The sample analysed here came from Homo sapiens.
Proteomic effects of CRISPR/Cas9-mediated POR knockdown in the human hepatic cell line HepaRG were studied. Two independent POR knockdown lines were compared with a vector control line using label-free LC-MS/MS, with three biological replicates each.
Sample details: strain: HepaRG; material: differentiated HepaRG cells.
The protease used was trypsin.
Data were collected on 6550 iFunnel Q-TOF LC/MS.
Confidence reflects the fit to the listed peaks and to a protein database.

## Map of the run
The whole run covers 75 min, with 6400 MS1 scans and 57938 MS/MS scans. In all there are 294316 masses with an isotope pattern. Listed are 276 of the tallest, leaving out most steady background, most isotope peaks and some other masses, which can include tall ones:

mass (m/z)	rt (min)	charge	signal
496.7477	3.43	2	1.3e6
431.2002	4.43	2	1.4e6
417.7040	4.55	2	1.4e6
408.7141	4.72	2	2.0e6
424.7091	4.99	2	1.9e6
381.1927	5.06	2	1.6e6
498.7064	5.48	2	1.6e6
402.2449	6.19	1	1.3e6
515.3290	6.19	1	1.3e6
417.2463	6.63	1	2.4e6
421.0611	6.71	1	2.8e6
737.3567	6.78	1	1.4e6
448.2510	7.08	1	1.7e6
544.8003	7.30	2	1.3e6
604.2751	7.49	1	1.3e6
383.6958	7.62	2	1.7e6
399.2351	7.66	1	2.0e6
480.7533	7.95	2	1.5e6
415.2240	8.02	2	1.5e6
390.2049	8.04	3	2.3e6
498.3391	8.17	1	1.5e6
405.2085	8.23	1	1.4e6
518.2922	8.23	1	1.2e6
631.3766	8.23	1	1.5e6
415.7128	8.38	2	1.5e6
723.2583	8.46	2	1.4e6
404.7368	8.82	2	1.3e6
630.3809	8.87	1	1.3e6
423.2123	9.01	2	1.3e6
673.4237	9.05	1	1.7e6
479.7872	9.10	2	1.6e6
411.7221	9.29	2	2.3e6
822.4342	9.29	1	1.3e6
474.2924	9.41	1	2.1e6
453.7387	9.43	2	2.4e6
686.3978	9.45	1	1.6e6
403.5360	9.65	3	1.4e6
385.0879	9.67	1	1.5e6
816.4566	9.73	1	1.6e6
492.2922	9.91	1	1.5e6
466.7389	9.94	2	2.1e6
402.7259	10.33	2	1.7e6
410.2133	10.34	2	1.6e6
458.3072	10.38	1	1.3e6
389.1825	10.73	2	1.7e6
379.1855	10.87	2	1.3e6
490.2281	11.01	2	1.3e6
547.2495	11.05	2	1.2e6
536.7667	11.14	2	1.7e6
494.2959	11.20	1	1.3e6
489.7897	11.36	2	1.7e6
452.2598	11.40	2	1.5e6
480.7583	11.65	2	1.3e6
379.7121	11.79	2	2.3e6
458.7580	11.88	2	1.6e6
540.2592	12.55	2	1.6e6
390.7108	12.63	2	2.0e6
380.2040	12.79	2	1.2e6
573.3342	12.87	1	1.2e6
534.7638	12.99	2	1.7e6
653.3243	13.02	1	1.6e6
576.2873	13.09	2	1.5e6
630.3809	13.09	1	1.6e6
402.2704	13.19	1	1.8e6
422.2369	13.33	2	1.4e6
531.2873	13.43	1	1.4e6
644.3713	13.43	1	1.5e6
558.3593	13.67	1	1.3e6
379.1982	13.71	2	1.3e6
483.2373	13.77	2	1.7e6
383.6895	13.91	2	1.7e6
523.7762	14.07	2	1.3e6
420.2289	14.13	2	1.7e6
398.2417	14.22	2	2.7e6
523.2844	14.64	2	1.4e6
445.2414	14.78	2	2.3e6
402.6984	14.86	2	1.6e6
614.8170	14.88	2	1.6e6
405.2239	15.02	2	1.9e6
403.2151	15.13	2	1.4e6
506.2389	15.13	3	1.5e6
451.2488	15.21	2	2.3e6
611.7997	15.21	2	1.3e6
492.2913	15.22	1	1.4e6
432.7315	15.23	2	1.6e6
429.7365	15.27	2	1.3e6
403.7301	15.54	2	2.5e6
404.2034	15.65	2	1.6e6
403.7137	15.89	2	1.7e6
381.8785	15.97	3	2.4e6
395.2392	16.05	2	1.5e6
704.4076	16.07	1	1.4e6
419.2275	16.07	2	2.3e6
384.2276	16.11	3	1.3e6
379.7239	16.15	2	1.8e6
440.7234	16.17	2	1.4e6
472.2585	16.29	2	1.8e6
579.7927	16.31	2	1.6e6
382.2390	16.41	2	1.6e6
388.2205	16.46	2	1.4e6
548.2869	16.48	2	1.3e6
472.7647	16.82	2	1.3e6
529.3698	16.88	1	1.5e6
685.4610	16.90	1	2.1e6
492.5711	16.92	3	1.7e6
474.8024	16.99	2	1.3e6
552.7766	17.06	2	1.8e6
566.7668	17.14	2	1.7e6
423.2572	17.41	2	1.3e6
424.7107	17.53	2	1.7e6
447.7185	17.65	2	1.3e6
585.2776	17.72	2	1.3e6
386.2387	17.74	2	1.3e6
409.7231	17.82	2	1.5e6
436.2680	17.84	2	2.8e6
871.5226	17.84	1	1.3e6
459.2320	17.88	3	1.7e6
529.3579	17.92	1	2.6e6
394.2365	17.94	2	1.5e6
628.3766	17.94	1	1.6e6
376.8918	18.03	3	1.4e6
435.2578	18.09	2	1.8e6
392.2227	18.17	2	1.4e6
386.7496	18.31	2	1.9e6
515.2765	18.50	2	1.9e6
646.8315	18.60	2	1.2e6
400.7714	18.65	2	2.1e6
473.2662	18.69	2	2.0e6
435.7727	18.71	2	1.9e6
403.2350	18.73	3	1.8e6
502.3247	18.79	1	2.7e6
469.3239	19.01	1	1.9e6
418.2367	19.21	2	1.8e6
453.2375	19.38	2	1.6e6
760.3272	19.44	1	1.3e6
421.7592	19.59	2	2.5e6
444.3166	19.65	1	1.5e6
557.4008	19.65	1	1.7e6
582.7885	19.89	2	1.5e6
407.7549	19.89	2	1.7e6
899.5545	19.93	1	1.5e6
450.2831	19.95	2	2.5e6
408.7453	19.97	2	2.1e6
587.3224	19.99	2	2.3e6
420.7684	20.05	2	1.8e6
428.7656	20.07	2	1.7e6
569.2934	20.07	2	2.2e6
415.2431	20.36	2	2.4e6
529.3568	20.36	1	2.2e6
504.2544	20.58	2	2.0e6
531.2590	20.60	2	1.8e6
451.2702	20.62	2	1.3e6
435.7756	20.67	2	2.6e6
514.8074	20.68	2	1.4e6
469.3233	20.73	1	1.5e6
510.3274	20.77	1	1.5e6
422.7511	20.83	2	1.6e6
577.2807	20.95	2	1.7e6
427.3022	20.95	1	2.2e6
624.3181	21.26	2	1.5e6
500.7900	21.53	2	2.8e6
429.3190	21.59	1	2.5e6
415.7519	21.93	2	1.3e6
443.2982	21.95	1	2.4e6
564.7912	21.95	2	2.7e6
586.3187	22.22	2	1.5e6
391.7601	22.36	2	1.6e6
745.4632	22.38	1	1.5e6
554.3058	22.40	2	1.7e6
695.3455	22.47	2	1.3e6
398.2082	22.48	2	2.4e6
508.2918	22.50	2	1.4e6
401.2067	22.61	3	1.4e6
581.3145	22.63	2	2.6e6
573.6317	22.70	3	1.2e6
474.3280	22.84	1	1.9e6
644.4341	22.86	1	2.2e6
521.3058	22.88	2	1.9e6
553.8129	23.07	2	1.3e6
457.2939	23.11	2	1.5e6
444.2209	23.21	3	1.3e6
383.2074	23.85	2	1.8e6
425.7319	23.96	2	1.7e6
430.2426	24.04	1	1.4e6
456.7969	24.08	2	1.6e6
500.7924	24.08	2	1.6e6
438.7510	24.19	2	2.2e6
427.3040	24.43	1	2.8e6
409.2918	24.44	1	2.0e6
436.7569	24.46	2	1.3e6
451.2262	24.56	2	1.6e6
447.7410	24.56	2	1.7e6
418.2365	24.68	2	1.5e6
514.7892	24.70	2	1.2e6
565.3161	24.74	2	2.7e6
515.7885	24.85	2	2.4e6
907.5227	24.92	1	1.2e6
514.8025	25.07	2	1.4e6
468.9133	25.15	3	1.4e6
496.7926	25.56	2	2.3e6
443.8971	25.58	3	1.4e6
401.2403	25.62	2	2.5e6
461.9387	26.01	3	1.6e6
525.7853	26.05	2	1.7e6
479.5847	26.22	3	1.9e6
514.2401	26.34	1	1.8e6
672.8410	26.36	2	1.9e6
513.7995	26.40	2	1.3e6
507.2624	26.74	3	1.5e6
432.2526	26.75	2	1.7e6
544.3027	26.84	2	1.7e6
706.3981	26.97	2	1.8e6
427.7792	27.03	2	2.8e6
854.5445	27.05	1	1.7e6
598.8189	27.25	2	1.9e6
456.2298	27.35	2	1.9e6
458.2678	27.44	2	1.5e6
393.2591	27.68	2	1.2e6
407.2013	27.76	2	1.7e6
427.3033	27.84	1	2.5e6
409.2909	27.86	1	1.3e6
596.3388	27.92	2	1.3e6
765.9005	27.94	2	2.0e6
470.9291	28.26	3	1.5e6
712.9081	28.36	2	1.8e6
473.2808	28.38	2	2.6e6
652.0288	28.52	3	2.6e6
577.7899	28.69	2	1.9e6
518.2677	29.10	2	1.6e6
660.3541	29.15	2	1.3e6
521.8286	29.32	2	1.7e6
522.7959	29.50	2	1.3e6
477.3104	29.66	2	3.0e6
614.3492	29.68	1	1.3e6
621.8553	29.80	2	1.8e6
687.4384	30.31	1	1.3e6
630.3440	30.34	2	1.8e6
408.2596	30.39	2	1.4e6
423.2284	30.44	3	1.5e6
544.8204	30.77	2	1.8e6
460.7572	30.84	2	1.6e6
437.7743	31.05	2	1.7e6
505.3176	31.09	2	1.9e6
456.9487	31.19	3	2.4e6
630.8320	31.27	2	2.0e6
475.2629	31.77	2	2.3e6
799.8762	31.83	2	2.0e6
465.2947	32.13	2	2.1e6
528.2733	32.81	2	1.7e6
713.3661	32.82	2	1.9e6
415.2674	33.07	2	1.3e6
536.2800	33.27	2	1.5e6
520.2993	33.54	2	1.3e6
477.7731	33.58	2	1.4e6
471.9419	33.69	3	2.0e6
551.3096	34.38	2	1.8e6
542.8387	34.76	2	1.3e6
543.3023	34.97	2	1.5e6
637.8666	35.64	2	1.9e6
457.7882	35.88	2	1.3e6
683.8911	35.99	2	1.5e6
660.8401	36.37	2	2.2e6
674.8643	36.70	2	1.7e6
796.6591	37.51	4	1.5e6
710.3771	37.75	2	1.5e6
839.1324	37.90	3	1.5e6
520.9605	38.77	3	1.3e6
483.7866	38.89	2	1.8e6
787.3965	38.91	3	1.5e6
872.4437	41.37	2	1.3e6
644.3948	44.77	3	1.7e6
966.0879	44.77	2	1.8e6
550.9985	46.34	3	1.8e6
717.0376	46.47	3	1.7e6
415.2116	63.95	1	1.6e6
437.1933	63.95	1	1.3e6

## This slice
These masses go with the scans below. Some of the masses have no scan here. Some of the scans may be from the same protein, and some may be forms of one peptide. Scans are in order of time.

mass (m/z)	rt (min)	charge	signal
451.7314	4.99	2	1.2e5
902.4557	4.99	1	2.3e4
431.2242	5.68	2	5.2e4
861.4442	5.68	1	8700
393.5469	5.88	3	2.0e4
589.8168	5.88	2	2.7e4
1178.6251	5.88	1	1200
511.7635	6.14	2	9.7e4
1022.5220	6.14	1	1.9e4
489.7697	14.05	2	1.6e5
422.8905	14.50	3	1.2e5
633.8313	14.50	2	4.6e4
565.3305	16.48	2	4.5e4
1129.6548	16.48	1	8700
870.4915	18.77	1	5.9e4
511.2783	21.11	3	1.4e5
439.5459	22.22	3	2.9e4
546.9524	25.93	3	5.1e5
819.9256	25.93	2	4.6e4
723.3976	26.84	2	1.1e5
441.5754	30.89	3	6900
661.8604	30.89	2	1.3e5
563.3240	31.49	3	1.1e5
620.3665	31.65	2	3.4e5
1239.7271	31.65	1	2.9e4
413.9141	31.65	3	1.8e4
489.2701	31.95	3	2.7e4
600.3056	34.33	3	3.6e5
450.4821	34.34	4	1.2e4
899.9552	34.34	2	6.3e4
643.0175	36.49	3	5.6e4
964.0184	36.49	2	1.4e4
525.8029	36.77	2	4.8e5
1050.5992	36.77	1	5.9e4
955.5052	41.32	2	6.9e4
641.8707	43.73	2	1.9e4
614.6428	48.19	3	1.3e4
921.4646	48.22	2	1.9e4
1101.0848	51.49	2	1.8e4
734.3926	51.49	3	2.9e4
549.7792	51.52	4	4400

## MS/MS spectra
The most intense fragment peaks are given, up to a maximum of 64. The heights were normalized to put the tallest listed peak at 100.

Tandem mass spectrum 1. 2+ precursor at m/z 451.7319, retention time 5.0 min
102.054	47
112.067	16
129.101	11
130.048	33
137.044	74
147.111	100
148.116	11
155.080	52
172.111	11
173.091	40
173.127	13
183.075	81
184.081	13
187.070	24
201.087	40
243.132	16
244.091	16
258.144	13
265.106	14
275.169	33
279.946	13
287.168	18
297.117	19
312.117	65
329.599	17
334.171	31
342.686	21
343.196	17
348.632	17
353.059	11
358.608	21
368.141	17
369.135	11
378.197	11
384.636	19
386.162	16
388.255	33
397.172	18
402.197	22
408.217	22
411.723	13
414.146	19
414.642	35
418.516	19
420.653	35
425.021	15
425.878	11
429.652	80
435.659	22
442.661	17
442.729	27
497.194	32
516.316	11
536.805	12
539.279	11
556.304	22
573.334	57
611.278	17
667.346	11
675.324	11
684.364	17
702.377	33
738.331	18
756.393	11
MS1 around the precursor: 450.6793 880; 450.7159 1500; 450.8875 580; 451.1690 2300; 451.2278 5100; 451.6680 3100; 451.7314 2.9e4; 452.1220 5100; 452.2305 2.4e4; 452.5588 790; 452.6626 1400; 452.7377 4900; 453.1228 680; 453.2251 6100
Ions assigned: 147.111 is y1; 275.169 is y2; 388.255 is y3; 516.316 is y4; 573.334 is y5; 287.168 is y5(2+); 702.377 is y6; 201.087 is b2; 129.101 is y1-H2O; 258.144 is y2-NH3; 556.304 is y5-NH3; 684.364 is y6-H2O; 342.686 is y6-H2O(2+); 756.393 is y7-NH3; 183.075 is b2-H2O; 312.117 is b3-H2O; 369.135 is b4-H2O; 497.194 is b5-H2O; 611.278 is b6-NH3; 738.331 is b7-H2O; 102.054 is a1; 173.091 is a2; 442.729 is precursor-H2O(2+); 187.070 is int. EG; 148.116 is y1 isotope
Sequences that fit:
- EAEGQLQK [very high, 99%]
Source protein: Plectin (PLEC, Q15149)

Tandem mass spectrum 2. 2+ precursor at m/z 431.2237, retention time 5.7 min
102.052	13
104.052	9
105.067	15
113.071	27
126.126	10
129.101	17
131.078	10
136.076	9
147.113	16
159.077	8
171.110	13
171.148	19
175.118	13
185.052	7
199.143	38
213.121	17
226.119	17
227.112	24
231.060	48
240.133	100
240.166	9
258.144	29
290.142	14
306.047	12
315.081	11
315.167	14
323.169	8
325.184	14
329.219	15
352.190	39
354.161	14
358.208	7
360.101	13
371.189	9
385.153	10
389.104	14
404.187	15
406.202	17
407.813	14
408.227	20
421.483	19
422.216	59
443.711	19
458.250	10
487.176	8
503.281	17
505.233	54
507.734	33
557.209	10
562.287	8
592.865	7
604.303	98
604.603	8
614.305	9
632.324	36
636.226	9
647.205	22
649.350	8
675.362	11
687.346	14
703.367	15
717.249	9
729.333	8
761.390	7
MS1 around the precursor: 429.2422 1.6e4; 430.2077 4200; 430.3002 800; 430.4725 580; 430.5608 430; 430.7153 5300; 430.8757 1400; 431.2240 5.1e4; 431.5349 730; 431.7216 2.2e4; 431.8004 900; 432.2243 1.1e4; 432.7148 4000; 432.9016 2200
Ions assigned: 175.118 is y1; 290.142 is y2; 404.187 is y3; 505.233 is y4; 604.303 is y5; 703.367 is y6; 352.190 is y6(2+); 159.077 is b2; 258.144 is b3; 240.133 is b3-H2O; 422.216 is precursor-H2O(2+); 315.167 is int. VTN
Sequences that fit:
- GTVVTNDR [very high, 99%]
Source protein: Plasma alpha-L-fucosidase (FUCA2, Q9BTY2)

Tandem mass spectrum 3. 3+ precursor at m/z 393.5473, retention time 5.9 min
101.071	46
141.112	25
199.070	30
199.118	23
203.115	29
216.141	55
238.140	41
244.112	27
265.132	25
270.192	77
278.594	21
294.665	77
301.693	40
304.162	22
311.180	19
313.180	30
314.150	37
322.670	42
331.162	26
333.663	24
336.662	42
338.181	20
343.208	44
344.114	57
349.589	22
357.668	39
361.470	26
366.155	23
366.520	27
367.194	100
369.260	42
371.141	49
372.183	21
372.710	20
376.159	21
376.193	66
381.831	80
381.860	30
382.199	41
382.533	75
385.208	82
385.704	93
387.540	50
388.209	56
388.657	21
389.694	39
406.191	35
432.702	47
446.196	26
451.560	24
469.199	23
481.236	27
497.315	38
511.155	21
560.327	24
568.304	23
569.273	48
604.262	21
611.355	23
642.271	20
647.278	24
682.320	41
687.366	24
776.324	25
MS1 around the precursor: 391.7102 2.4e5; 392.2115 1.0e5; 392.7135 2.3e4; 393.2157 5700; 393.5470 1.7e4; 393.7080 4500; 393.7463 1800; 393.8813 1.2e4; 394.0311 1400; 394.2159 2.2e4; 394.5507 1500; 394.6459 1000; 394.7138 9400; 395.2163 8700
Ions assigned: 367.194 is y3; 481.236 is y4; 682.320 is y6; 270.192 is b2; 369.260 is b3; 497.315 is b4; 611.355 is b5; 387.540 is precursor-H2O(3+); 101.071 is imm Q
Sequences that fit:
- RIVQNSNGYK [very high, 99%]
Source protein: UDP-glucose 6-dehydrogenase (UGDH, O60701)

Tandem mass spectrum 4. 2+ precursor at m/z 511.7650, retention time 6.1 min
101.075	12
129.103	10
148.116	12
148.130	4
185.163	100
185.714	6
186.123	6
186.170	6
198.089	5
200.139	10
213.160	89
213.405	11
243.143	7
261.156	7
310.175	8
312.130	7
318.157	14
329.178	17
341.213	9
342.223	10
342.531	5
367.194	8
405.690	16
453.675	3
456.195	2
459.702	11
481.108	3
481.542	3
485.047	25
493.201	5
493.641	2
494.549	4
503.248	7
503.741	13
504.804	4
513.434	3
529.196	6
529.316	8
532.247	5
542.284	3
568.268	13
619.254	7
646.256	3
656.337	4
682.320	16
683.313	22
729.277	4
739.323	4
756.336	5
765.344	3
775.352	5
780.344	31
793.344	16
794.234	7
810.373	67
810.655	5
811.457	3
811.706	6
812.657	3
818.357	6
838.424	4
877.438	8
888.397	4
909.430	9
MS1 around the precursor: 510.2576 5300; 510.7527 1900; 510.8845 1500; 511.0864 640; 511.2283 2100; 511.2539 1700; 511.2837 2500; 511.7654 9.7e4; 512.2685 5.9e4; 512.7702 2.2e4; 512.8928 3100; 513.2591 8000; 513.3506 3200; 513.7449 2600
Against scan 3, the neutral mass is about 156.10 Da lighter. Recurring here: scan 3's y3 and y6. Shifted by that mass: that scan's b3 to 213.160 (b2 here), b4 to 341.213 (b3 here).
Ions assigned: 310.175 is y2; 367.194 is y3; 568.268 is y5; 682.320 is y6; 810.373 is y7; 405.690 is y7(2+); 909.430 is y8; 213.160 is b2; 341.213 is b3; 542.284 is b5; 656.337 is b6; 129.103 is y1-H2O; 793.344 is y7-NH3; 185.163 is a2; 503.248 is precursor-NH3(2+)
Sequences that fit:
- IVQNSNGYK [very high, 99%]
Source protein: UDP-glucose 6-dehydrogenase (UGDH, O60701)

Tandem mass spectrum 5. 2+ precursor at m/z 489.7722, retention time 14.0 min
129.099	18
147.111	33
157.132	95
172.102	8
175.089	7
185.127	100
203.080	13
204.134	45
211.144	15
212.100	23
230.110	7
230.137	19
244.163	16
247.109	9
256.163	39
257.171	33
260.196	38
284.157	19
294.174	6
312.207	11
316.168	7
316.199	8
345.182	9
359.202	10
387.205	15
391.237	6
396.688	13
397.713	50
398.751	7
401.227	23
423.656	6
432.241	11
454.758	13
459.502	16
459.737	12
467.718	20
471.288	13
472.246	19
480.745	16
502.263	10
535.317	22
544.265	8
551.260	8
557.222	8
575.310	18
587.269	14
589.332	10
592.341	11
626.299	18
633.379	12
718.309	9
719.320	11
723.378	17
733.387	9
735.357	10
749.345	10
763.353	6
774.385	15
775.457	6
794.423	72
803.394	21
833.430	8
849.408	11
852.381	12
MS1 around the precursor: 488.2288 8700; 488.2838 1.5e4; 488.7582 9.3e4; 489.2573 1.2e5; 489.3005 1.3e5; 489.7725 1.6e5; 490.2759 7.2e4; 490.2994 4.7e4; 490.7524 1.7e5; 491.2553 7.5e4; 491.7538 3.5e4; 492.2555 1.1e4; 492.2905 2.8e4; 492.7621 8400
Ions assigned: 147.111 is y1; 244.163 is y2; 535.317 is y4; 592.341 is y5; 723.378 is y6; 794.423 is y7; 397.713 is y7(2+); 185.127 is b2; 256.163 is b3; 387.205 is b4; 575.310 is y5-NH3; 157.132 is a2; 316.168 is int. LAM
Sequences that fit:
- ALAMGYKPK [very high, 99%]
Source protein: Trifunctional enzyme subunit beta, mitochondrial (HADHB, P55084)

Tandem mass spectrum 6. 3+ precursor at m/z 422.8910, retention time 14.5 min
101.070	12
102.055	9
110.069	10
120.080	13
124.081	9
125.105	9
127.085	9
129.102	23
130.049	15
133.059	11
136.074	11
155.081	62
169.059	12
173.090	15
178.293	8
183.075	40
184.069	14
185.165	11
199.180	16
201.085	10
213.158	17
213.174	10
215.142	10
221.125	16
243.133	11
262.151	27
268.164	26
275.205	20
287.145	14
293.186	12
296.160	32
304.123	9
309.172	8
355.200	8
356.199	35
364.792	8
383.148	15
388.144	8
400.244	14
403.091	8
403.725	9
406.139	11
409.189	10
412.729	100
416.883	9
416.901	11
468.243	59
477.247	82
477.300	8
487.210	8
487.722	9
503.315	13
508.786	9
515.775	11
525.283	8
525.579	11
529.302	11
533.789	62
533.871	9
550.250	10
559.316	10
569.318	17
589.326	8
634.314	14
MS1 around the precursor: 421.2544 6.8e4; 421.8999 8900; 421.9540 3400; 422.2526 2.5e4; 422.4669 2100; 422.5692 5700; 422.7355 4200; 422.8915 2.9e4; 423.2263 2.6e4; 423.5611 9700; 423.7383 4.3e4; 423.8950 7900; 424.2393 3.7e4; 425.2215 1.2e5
Ions assigned: 275.205 is y2; 503.315 is y4; 412.729 is y7(2+); 477.247 is y8(2+); 533.789 is y9(2+); 201.085 is b2; 129.102 is y1-H2O; 403.725 is y7-H2O(2+); 468.243 is y8-H2O(2+); 183.075 is b2-H2O; 296.160 is b3-H2O; 102.055 is a1; 173.090 is a2; 416.883 is precursor-H2O(3+); 243.133 is int. IE; 136.074 is imm Y
Sequences that fit:
- EAIEGTYIDKK [very high, 99%]
Source protein: Small ribosomal subunit protein uS17 (RPS11, P62280)

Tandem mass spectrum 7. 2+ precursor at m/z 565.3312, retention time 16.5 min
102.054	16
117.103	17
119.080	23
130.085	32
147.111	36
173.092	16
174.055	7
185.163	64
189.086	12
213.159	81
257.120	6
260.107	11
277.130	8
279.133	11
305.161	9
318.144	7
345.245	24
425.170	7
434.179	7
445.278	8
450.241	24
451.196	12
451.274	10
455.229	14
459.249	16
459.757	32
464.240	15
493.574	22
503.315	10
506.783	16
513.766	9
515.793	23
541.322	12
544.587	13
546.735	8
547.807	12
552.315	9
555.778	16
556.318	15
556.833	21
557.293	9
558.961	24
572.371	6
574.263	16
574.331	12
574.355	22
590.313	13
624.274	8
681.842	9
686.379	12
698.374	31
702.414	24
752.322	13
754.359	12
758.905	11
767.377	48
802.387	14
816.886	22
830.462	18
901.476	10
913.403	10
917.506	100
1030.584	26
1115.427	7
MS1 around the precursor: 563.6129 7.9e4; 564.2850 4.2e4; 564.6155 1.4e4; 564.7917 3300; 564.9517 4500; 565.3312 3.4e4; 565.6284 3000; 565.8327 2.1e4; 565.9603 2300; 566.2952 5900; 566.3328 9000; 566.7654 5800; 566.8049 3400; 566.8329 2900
Ions assigned: 147.111 is y1; 345.245 is y3; 503.315 is y5; 574.355 is y6; 702.414 is y7; 830.462 is y8; 917.506 is y9; 459.249 is y9(2+); 1030.584 is y10; 515.793 is y10(2+); 213.159 is b2; 556.318 is b5; 698.374 is b7; 130.085 is y1-NH3; 450.241 is y9-H2O(2+); 506.783 is y10-H2O(2+); 185.163 is a2; 257.120 is int. QQ
Sequences that fit:
- VLSQQAASVVK [very high, 99%]
Source protein: Adenylosuccinate lyase (ADSL, P30566)

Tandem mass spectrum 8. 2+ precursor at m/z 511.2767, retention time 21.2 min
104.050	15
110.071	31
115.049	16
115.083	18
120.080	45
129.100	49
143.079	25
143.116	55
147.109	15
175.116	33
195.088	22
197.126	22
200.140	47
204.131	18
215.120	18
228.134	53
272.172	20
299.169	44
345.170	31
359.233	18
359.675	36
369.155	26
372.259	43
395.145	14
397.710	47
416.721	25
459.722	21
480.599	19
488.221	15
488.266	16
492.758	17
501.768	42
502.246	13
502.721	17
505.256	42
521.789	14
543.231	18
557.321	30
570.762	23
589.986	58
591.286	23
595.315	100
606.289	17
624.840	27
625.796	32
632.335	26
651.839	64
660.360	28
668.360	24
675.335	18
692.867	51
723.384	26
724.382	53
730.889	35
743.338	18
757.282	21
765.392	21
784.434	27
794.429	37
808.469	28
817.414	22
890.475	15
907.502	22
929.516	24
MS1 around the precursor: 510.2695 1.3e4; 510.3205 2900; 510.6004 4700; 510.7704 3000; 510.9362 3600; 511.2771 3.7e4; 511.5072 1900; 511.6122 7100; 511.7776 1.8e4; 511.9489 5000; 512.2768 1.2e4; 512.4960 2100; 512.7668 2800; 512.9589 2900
Compared with scan 5, this peptide measures about 43.01 Da heavier. Shared peaks include scan 5's y6, y7 and y7(2+). Shifted by that mass: scan 5's b2 to 228.134, b3 to 299.169.
Ions assigned: 372.259 is y3; 723.384 is y6; 794.429 is y7; 397.710 is y7(2+); 907.502 is y8; 115.049 is b1; 228.134 is b2; 299.169 is b3; 129.100 is y1-H2O; 890.475 is y8-NH3; 200.140 is a2
Sequences that fit:
- (+43.01)-ALAMGYKPK [moderate, 80%]
- something unlisted [very low, 20%]
Source protein: Trifunctional enzyme subunit beta, mitochondrial (HADHB, P55084), if the peptide is right

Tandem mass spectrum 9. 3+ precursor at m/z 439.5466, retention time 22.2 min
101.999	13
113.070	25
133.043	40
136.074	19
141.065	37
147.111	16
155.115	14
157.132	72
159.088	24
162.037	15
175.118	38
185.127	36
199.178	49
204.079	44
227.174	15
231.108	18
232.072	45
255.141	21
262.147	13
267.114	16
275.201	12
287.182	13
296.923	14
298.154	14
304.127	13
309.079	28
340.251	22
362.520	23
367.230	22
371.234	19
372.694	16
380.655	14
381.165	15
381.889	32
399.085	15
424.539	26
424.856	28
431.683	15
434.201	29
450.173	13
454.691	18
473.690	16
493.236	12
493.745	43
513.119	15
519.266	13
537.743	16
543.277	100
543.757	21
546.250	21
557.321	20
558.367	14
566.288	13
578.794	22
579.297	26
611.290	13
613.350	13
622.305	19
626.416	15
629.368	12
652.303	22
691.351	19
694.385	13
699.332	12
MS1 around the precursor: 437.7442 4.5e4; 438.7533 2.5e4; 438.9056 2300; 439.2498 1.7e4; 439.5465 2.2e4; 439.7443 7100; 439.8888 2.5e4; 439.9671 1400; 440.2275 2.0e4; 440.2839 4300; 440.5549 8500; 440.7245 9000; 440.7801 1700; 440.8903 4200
Ions assigned: 175.118 is y1; 371.234 is y3; 557.321 is y4; 694.385 is y5; 493.745 is y7(2+); 543.277 is y8(2+); 362.520 is y8(3+); 578.794 is y9(2+); 232.072 is b2; 380.655 is b6(2+); 473.690 is b7(2+); 255.141 is y2-NH3; 133.043 is a1; 204.079 is a2; 136.074 is imm Y; 159.088 is imm W; 579.297 is y9(2+) isotope
Sequences that fit:
- C(+57.02)AVYEHWVPR [very high, 98%]
Source protein: UDP-glucose 6-dehydrogenase (UGDH, O60701)

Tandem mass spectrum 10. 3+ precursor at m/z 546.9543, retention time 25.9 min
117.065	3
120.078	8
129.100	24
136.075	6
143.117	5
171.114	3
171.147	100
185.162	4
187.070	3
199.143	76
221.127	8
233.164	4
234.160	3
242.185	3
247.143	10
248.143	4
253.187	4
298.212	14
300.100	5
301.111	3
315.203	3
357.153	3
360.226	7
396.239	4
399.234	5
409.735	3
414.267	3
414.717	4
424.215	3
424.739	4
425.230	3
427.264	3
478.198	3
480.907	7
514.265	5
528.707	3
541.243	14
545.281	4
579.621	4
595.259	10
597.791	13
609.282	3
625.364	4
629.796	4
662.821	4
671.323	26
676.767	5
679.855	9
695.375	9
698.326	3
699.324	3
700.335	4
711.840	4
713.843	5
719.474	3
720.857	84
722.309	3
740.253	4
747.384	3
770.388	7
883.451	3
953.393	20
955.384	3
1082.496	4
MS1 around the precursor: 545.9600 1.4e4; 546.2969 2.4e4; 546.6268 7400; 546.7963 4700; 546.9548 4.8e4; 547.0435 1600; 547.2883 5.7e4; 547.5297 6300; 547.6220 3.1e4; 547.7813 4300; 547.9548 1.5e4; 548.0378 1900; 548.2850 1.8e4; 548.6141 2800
Ions assigned: 595.259 is y4; 953.393 is y7; 541.243 is y8(2+); 597.791 is y9(2+); 671.323 is y10(2+); 720.857 is y11(2+); 480.907 is y11(3+); 770.388 is y12(2+); 199.143 is b2; 298.212 is b3; 662.821 is y10-NH3(2+); 711.840 is y11-H2O(2+); 427.264 is b4-H2O; 171.147 is a2; 242.185 is int. IK; 247.143 is int. VF; 360.226 is int. VFI; 120.078 is imm F; 136.075 is imm Y
Sequences that fit:
- VVVFIKPTC(+57.02)PYC(+57.02)R [very high, 99%]
Source protein: Glutaredoxin-1 (GLRX, P35754)

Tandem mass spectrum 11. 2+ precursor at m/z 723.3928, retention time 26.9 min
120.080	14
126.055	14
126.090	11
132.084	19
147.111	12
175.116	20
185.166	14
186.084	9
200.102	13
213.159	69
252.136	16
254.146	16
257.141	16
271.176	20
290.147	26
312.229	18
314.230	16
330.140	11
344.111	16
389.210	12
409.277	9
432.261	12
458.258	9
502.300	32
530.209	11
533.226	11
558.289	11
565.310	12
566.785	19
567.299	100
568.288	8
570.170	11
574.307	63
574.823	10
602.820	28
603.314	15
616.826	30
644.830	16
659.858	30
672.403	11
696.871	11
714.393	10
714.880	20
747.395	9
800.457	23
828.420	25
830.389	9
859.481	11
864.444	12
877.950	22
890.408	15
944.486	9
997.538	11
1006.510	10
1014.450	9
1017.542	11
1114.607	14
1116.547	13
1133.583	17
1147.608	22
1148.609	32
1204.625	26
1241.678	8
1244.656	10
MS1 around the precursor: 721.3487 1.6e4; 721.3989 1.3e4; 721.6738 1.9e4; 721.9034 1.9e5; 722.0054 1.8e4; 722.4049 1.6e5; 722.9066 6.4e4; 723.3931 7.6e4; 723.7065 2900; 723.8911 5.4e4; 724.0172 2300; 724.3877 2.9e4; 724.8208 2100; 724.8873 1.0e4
Ions assigned: 175.116 is y1; 290.147 is y2; 389.210 is y3; 502.300 is y4; 672.403 is y6; 800.457 is y7; 1147.608 is y10; 574.307 is y10(2+); 1204.625 is y11; 602.820 is y11(2+); 944.486 is b10; 565.310 is y10-H2O(2+); 714.393 is precursor-H2O(2+); 714.880 is precursor-NH3(2+); 312.229 is int. VLV
Sequences that fit:
- GAIGPYSQAVLVDR [very high, 99%]
Source protein: 2-iminobutanoate/2-iminopropanoate deaminase (RIDA, P52758)

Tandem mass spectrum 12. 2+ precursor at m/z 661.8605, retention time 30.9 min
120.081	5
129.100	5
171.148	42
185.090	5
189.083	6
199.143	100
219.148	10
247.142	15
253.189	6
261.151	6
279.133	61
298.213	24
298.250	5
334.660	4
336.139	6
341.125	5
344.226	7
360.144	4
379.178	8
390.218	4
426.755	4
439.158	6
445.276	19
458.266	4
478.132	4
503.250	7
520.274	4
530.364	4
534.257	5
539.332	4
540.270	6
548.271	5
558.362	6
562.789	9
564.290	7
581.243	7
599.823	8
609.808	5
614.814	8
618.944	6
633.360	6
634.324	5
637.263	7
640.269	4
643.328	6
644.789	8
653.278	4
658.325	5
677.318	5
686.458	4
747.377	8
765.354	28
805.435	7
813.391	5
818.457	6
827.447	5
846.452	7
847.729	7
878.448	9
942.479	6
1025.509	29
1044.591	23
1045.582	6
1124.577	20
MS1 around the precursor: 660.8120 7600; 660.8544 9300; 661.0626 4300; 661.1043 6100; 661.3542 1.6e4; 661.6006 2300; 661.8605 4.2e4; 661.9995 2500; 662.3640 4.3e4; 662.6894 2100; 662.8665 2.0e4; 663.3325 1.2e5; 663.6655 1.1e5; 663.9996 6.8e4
Against scan 10, this peptide measures about 316.13 Da lighter. Recurring here: scan 10's b2 and b3. Moved by the same mass, divided by the ion's charge: that scan's y4 to 279.133 (y2 here), y7 to 637.263 (y5 here), y11(2+) to 562.789 (y9(2+) here).
Ions assigned: 279.133 is y2; 439.158 is y3; 637.263 is y5; 765.354 is y6; 878.448 is y7; 1025.509 is y8; 1124.577 is y9; 562.789 is y9(2+); 199.143 is b2; 298.213 is b3; 445.276 is b4; 558.362 is b5; 686.458 is b6; 1044.591 is b9; 171.148 is a2; 530.364 is a5; 219.148 is int. VF-CO; 247.142 is int. VF; 120.081 is imm F
Sequences that fit:
- VVVFIKPTC(+57.02)PY [very high, 99%]
Source protein: Glutaredoxin-1 (GLRX, P35754)

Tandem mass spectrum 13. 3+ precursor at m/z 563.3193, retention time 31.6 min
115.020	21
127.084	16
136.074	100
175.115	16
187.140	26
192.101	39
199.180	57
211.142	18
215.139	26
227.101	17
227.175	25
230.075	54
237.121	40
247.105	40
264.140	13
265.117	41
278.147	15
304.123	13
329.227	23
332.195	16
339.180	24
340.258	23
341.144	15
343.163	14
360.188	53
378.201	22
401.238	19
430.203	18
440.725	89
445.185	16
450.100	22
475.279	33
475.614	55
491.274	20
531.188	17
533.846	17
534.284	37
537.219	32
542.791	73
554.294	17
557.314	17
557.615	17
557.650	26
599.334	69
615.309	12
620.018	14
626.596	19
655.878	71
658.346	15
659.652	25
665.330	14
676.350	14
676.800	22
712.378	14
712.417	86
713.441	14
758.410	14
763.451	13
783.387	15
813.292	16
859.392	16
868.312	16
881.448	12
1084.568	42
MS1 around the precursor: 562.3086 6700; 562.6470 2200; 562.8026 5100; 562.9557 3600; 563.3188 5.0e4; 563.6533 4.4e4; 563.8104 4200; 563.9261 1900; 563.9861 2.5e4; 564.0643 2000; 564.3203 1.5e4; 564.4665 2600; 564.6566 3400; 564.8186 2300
Ions assigned: 1084.568 is y9; 542.791 is y9(2+); 599.334 is y10(2+); 655.878 is y11(2+); 712.417 is y12(2+); 475.279 is y12(3+); 265.117 is b2; 378.201 is b3; 534.284 is y9-NH3(2+); 247.105 is b2-H2O; 360.188 is b3-H2O; 237.121 is a2; 557.314 is precursor-H2O(3+); 557.650 is precursor-NH3(3+); 340.258 is int. III; 341.144 is int. PEN; 136.074 is imm Y; 475.614 is y12(3+) isotope
Sequences that fit:
- YTIIIPENLKPQMK [high, 90%]
Source protein: Cytoplasmic aconitate hydratase (ACO1, P21399)

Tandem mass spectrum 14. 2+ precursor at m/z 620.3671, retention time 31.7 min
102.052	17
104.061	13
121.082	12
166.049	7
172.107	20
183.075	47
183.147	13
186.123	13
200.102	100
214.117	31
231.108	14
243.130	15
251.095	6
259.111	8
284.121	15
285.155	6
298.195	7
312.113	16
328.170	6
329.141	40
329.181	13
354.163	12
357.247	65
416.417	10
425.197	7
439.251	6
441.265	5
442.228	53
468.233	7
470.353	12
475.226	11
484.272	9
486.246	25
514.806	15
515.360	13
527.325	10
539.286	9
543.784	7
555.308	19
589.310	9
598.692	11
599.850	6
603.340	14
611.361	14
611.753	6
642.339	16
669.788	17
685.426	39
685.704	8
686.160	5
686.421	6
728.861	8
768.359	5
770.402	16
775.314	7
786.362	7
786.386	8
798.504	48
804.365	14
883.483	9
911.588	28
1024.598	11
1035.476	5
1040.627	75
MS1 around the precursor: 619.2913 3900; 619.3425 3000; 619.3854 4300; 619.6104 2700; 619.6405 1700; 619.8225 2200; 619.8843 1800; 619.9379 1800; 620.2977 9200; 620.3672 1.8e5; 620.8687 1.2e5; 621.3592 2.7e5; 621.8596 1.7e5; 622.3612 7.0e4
Ions assigned: 357.247 is y3; 685.426 is y6; 798.504 is y7; 911.588 is y8; 1040.627 is y9; 200.102 is b2; 329.141 is b3; 442.228 is b4; 555.308 is b5; 642.339 is b6; 770.402 is b7; 883.483 is b8; 183.075 is b2-NH3; 312.113 is b3-NH3; 425.197 is b4-NH3; 172.107 is a2; 611.361 is precursor-H2O(2+); 243.130 is int. EI; 329.181 is int. LSQ; 484.272 is int. QEIL
Sequences that fit:
- AQEILSQLPIK [very high, 99%]
Source protein: Glutaredoxin-1 (GLRX, P35754)

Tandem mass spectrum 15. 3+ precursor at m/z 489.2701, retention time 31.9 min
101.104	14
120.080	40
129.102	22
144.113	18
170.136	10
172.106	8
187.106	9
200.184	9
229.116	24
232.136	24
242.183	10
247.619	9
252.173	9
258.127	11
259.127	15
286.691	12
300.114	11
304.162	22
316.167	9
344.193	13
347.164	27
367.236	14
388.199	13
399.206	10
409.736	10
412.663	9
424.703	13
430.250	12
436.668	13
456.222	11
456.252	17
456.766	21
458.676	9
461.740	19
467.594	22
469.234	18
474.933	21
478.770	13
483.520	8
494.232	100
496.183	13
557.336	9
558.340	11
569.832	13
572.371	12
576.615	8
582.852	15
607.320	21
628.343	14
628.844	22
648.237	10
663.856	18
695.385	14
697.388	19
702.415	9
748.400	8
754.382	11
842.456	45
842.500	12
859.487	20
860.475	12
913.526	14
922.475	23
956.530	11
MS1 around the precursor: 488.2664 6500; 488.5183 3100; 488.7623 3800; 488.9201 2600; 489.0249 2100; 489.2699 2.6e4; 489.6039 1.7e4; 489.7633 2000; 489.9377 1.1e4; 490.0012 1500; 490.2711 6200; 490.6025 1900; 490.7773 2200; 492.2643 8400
Ions assigned: 232.136 is y2; 347.164 is y3; 494.232 is y4; 247.619 is y4(2+); 607.320 is y5; 304.162 is y5(2+); 754.382 is y6; 922.475 is y8; 461.740 is y8(2+); 859.487 is b7; 430.250 is b7(2+); 399.206 is b3-NH3; 695.385 is b6-NH3; 842.456 is b7-NH3; 144.113 is a1; 120.080 is imm F
Sequences that fit:
- K(+43.01)MLKPAFIFDGR [low, 40%]
- KMLK(+43.01)PAFIFDGR [very low, 25%]
- (+43.01)-KMLKPAFIFDGR [very low, 20%]
- something unlisted [very low, 15%]
Source protein: UDP-glucose 6-dehydrogenase (UGDH, O60701)

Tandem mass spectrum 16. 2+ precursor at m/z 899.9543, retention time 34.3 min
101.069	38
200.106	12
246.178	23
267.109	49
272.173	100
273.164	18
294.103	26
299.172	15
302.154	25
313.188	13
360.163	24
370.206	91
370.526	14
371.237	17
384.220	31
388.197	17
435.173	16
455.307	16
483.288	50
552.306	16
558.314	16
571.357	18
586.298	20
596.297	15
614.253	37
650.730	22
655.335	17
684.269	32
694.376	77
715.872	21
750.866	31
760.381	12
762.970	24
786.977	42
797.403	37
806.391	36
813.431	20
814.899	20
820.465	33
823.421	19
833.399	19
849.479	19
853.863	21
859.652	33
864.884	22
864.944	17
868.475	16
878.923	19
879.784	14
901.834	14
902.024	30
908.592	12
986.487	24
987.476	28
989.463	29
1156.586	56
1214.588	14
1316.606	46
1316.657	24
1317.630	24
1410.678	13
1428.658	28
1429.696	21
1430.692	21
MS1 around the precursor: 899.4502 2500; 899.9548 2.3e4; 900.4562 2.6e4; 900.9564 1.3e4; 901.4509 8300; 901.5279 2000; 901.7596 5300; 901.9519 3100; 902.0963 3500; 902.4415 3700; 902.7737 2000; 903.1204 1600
Ions assigned: 272.173 is y2; 371.237 is y3; 694.376 is y5; 823.421 is y6; 986.487 is y7; 1156.586 is y9; 1316.606 is y10; 1429.696 is y11; 750.866 is y12(2+); 814.899 is y13(2+); 299.172 is b3; 370.206 is b4; 483.288 is b5; 813.431 is b8; 1428.658 is b12; 806.391 is y6-NH3; 1410.678 is b12-H2O; 313.188 is int. QAL; 101.069 is imm Q; 1430.692 is y11 isotope
Sequences that fit:
- AVQALC(+57.02)AVYEHWVPR [very high, 99%]
Source protein: UDP-glucose 6-dehydrogenase (UGDH, O60701)

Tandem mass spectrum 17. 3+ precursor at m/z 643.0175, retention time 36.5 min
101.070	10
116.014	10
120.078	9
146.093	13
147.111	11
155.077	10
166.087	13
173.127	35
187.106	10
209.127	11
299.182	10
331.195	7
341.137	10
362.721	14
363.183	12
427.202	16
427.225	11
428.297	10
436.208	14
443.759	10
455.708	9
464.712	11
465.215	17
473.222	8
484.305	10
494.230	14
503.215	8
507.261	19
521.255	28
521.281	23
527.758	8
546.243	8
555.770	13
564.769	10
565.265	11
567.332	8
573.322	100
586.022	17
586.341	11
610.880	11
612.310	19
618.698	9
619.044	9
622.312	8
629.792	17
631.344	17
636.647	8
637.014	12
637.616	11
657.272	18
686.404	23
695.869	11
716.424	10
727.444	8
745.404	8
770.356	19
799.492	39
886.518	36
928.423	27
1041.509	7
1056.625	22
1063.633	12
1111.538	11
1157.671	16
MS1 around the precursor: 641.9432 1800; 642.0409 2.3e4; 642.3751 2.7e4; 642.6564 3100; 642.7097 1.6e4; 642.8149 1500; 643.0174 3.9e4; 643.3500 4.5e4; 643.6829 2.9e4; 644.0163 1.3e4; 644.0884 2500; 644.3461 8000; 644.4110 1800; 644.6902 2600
Ions assigned: 147.111 is y1; 363.183 is y3; 573.322 is y5; 686.404 is y6; 799.492 is y7; 886.518 is y8; 443.759 is y8(2+); 1056.625 is y10; 1157.671 is y11; 657.272 is b5; 770.356 is b6; 436.208 is b7(2+); 928.423 is b8; 464.712 is b8(2+); 1041.509 is b9; 521.255 is b9(2+); 564.769 is b10(2+); 427.202 is b7-H2O(2+); 455.708 is b8-H2O(2+); 555.770 is b10-H2O(2+); 612.310 is b11-H2O(2+); 637.014 is precursor-H2O(3+); 101.070 is imm Q
Sequences that fit:
- C(+57.02)RPDQLTGLSLLPLSEK [very high, 99%]
Source protein: Plectin (PLEC, Q15149)

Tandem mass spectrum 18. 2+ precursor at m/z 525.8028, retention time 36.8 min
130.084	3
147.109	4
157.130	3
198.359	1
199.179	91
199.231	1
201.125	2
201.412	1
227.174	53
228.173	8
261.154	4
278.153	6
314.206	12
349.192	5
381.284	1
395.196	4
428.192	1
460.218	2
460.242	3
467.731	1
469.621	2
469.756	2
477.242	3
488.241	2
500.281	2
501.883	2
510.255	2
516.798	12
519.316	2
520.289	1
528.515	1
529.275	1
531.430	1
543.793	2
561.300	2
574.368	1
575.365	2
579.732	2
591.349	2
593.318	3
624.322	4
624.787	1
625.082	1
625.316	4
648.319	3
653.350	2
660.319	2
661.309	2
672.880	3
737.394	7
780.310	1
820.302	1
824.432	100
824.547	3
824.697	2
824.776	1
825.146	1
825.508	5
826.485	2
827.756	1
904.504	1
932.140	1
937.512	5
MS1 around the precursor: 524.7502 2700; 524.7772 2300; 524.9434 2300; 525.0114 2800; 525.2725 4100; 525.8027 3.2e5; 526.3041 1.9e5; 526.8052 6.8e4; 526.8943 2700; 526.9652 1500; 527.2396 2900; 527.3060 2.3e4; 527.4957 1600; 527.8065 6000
Ions assigned: 278.153 is y2; 349.192 is y3; 477.242 is y4; 624.322 is y5; 737.394 is y6; 824.432 is y7; 937.512 is y8; 227.174 is b2; 314.206 is b3; 574.368 is b5; 904.504 is b8; 130.084 is y1-NH3; 460.218 is y4-NH3; 199.179 is a2; 516.798 is precursor-H2O(2+)
Sequences that fit:
- LISLFQAMK [very high, 99%]
Source protein: Plectin (PLEC, Q15149)

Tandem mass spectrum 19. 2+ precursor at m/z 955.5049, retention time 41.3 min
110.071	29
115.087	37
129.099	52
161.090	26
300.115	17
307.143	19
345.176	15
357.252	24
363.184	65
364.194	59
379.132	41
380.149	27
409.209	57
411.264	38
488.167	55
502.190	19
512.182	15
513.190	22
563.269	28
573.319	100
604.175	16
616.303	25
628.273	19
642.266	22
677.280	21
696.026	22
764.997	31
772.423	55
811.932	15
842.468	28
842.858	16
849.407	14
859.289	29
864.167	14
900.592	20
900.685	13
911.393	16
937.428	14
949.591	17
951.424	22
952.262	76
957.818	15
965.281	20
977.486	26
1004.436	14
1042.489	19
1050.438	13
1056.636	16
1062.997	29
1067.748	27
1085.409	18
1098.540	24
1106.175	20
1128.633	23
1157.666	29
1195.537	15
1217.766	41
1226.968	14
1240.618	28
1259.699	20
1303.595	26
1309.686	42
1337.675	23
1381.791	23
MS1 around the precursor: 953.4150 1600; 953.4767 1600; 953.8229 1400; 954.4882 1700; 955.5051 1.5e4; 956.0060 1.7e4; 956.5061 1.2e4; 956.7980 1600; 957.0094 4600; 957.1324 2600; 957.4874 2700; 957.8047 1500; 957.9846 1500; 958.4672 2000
Ions assigned: no assignments
Sequences that fit: not identified

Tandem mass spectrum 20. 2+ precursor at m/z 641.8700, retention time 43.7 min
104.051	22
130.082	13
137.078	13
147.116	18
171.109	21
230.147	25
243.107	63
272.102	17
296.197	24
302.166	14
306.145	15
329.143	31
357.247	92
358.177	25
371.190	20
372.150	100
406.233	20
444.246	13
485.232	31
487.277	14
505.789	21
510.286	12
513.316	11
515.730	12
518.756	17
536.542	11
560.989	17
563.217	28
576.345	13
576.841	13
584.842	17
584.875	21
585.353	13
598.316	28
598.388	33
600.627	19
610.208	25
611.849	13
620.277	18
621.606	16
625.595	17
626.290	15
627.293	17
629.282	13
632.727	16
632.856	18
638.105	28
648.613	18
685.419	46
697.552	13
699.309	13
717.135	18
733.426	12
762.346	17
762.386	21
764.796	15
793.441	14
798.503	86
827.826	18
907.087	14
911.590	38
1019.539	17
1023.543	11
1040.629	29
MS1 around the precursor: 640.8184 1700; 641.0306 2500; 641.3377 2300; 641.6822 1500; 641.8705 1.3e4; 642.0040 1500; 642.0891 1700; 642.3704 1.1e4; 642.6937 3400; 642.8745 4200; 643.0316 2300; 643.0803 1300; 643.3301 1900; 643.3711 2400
Relative to scan 14, this peptide measures about 43.01 Da heavier. The peaks in common include scan 14's y3, y6, y7, y8 and y9. Moved by the same mass: scan 14's b2 to 243.107, b3 to 372.150, b4 to 485.232, b5 to 598.316.
Ions assigned: 357.247 is y3; 598.388 is y5; 685.419 is y6; 798.503 is y7; 911.590 is y8; 1040.629 is y9; 584.842 is y10(2+); 243.107 is b2; 372.150 is b3; 485.232 is b4; 598.316 is b5; 1023.543 is b9; 632.856 is precursor-H2O(2+); 371.190 is int. QEI
Sequences that fit:
- (+43.01)-AQEILSQLPIK [high, 90%]
Source protein: Glutaredoxin-1 (GLRX, P35754)

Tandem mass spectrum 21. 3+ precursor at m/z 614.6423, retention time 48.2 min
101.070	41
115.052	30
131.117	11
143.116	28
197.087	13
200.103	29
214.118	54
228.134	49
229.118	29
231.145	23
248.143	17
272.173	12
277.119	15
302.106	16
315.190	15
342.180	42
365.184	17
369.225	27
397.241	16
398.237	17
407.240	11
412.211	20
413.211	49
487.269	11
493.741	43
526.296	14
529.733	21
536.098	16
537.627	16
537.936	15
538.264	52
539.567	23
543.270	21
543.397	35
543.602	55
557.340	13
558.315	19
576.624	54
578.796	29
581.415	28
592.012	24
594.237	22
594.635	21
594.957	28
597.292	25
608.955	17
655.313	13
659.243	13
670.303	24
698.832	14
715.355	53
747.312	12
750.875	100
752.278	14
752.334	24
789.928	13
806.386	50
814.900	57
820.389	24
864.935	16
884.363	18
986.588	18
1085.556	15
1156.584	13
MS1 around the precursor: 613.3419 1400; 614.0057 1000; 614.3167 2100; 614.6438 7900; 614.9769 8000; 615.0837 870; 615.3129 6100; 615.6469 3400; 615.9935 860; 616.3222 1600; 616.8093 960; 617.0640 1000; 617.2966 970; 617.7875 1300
Against scan 16, this peptide measures about 43.01 Da heavier. Recurring here: that scan's y2, y9, y12(2+) and y13(2+). Moved by the same mass: that scan's b3 to 342.180, b4 to 413.211, b5 to 526.296.
Ions assigned: 272.173 is y2; 412.211 is y6(2+); 493.741 is y7(2+); 1085.556 is y8; 543.270 is y8(2+); 1156.584 is y9; 578.796 is y9(2+); 715.355 is y11(2+); 750.875 is y12(2+); 814.900 is y13(2+); 543.602 is y13(3+); 576.624 is y14(3+); 115.052 is b1; 214.118 is b2; 342.180 is b3; 413.211 is b4; 526.296 is b5; 806.386 is y6-NH3; 608.955 is precursor-NH3(3+); 101.070 is imm Q
Sequences that fit:
- (+43.01)-AVQALC(+57.02)AVYEHWVPR [high, 85%]
- something unlisted [very low, 15%]
Source protein: UDP-glucose 6-dehydrogenase (UGDH, O60701)

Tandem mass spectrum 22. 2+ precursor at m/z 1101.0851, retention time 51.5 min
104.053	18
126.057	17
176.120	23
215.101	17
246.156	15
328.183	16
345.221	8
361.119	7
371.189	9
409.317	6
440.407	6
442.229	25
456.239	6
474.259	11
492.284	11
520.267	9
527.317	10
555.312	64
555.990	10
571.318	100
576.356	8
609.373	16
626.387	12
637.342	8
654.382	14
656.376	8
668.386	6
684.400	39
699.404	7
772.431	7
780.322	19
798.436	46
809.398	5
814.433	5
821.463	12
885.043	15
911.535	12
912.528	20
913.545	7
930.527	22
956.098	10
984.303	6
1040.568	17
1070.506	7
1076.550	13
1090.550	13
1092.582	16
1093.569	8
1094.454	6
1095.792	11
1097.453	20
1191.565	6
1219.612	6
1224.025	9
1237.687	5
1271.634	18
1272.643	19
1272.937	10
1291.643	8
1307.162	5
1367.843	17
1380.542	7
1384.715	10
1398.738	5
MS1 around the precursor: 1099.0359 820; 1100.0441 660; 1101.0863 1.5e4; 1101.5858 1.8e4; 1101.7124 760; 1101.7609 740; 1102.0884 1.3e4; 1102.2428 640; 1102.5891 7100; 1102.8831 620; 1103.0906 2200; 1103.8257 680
Ions assigned: 246.156 is y2; 345.221 is y3; 474.259 is y4; 571.318 is y5; 684.400 is y6; 798.436 is y7; 911.535 is y8; 1271.634 is y11; 1384.715 is y12; 215.101 is b2; 328.183 is b3; 442.229 is b4; 555.312 is b5; 654.382 is b6; 930.527 is b8; 1090.550 is b9; 1219.612 is b10; 637.342 is b6-NH3; 912.528 is b8-H2O; 1272.643 is b11-H2O; 527.317 is a5; 626.387 is a6; 1092.582 is precursor-NH3(2+)
Sequences that fit:
- DVLNLVYLC(+57.02)EALNLPEVAR [very high, 99%]
Source protein: UDP-glucose 6-dehydrogenase (UGDH, O60701)

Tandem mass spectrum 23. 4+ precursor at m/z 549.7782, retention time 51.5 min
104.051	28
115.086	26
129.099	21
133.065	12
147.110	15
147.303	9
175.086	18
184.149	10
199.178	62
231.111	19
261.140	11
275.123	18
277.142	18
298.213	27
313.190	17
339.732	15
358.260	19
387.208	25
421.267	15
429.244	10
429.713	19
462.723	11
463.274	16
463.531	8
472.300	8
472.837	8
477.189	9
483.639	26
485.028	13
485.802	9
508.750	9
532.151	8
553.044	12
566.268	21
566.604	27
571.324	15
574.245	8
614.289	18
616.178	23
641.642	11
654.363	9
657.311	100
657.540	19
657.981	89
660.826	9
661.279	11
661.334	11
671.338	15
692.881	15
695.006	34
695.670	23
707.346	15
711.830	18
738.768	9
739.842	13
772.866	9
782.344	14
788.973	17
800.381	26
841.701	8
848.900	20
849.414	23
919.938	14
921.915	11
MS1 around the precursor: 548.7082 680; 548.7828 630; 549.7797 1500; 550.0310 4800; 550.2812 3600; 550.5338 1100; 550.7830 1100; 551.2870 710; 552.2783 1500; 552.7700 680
Ions assigned: 614.289 is y10(2+); 800.381 is y14(2+); 848.900 is y15(2+); 919.938 is y17(2+); 654.363 is b7; 199.178 is a2; 104.051 is imm M
Sequences that fit:
- ILMAAPGMAIPPFIMNTLEK, carrying a calcium ion in place of two protons (+37.947 Da) at an undetermined site [very low, 25%]
- something unlisted [moderate, 75%]
Source protein: Sideroflexin-1 (SFXN1, Q9H9B4), if the peptide is right

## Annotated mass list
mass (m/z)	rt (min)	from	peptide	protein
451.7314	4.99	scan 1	EAEGQLQK	PLEC
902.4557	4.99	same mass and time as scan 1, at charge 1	EAEGQLQK	PLEC
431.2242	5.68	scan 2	GTVVTNDR	FUCA2
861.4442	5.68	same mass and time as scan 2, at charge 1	GTVVTNDR	FUCA2
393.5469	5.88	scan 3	RIVQNSNGYK	UGDH
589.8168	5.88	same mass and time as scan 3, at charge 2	RIVQNSNGYK	UGDH
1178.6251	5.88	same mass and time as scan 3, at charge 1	RIVQNSNGYK	UGDH
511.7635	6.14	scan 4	IVQNSNGYK	UGDH
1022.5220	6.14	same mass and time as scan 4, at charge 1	IVQNSNGYK	UGDH
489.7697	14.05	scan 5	ALAMGYKPK	HADHB
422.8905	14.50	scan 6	EAIEGTYIDKK	RPS11
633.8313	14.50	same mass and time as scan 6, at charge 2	EAIEGTYIDKK	RPS11
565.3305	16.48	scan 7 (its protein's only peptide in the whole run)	VLSQQAASVVK	ADSL (rests on one peptide)
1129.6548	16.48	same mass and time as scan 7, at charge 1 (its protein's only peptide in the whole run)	VLSQQAASVVK	ADSL (rests on one peptide)
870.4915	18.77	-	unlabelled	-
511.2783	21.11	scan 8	(+43.01)-ALAMGYKPK (uncertain)	HADHB, if the peptide is right
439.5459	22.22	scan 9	C(+57.02)AVYEHWVPR	UGDH
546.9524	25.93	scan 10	VVVFIKPTC(+57.02)PYC(+57.02)R	GLRX
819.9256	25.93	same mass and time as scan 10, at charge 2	VVVFIKPTC(+57.02)PYC(+57.02)R	GLRX
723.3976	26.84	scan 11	GAIGPYSQAVLVDR	RIDA
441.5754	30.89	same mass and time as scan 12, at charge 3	VVVFIKPTC(+57.02)PY	GLRX
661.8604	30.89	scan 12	VVVFIKPTC(+57.02)PY	GLRX
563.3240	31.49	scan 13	YTIIIPENLKPQMK	ACO1
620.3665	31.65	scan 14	AQEILSQLPIK	GLRX
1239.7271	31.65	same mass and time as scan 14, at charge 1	AQEILSQLPIK	GLRX
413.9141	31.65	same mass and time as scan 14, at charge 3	AQEILSQLPIK	GLRX
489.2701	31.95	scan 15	K(+43.01)MLKPAFIFDGR (site uncertain)	UGDH
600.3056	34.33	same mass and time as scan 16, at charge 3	AVQALC(+57.02)AVYEHWVPR	UGDH
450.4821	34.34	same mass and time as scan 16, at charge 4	AVQALC(+57.02)AVYEHWVPR	UGDH
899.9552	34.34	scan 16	AVQALC(+57.02)AVYEHWVPR	UGDH
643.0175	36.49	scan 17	C(+57.02)RPDQLTGLSLLPLSEK	PLEC
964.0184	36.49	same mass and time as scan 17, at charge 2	C(+57.02)RPDQLTGLSLLPLSEK	PLEC
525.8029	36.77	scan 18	LISLFQAMK	PLEC
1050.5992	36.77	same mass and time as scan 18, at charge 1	LISLFQAMK	PLEC
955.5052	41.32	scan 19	unlabelled	-
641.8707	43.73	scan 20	(+43.01)-AQEILSQLPIK	GLRX
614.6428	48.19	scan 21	(+43.01)-AVQALC(+57.02)AVYEHWVPR	UGDH
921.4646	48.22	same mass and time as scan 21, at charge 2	(+43.01)-AVQALC(+57.02)AVYEHWVPR	UGDH
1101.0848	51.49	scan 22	DVLNLVYLC(+57.02)EALNLPEVAR	UGDH
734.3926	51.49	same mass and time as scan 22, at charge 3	DVLNLVYLC(+57.02)EALNLPEVAR	UGDH
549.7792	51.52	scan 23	ILMAAPGMAIPPFIMNTLEK with a calcium ion in place of two protons (+37.947 Da) (unlocalised) (only a guess)	SFXN1, if the peptide is right

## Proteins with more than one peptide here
- Scans 1, 17 and 18: 3 peptides of Plectin (PLEC, Q15149). These scans cover residues 870-877, 3336-3352 and 4159-4167 of its 4684 residues.
- Scans 3, 4, 9, 15, 16, 21 and 22: 6 peptides of UDP-glucose 6-dehydrogenase (UGDH, O60701). These scans cover residues 115-124, 191-205, 280-298 and 431-442 of its 494 residues.
- Scans 10, 12, 14 and 20: 3 peptides of Glutaredoxin-1 (GLRX, P35754). These scans cover residues 15-27 and 29-39 of its 106 residues.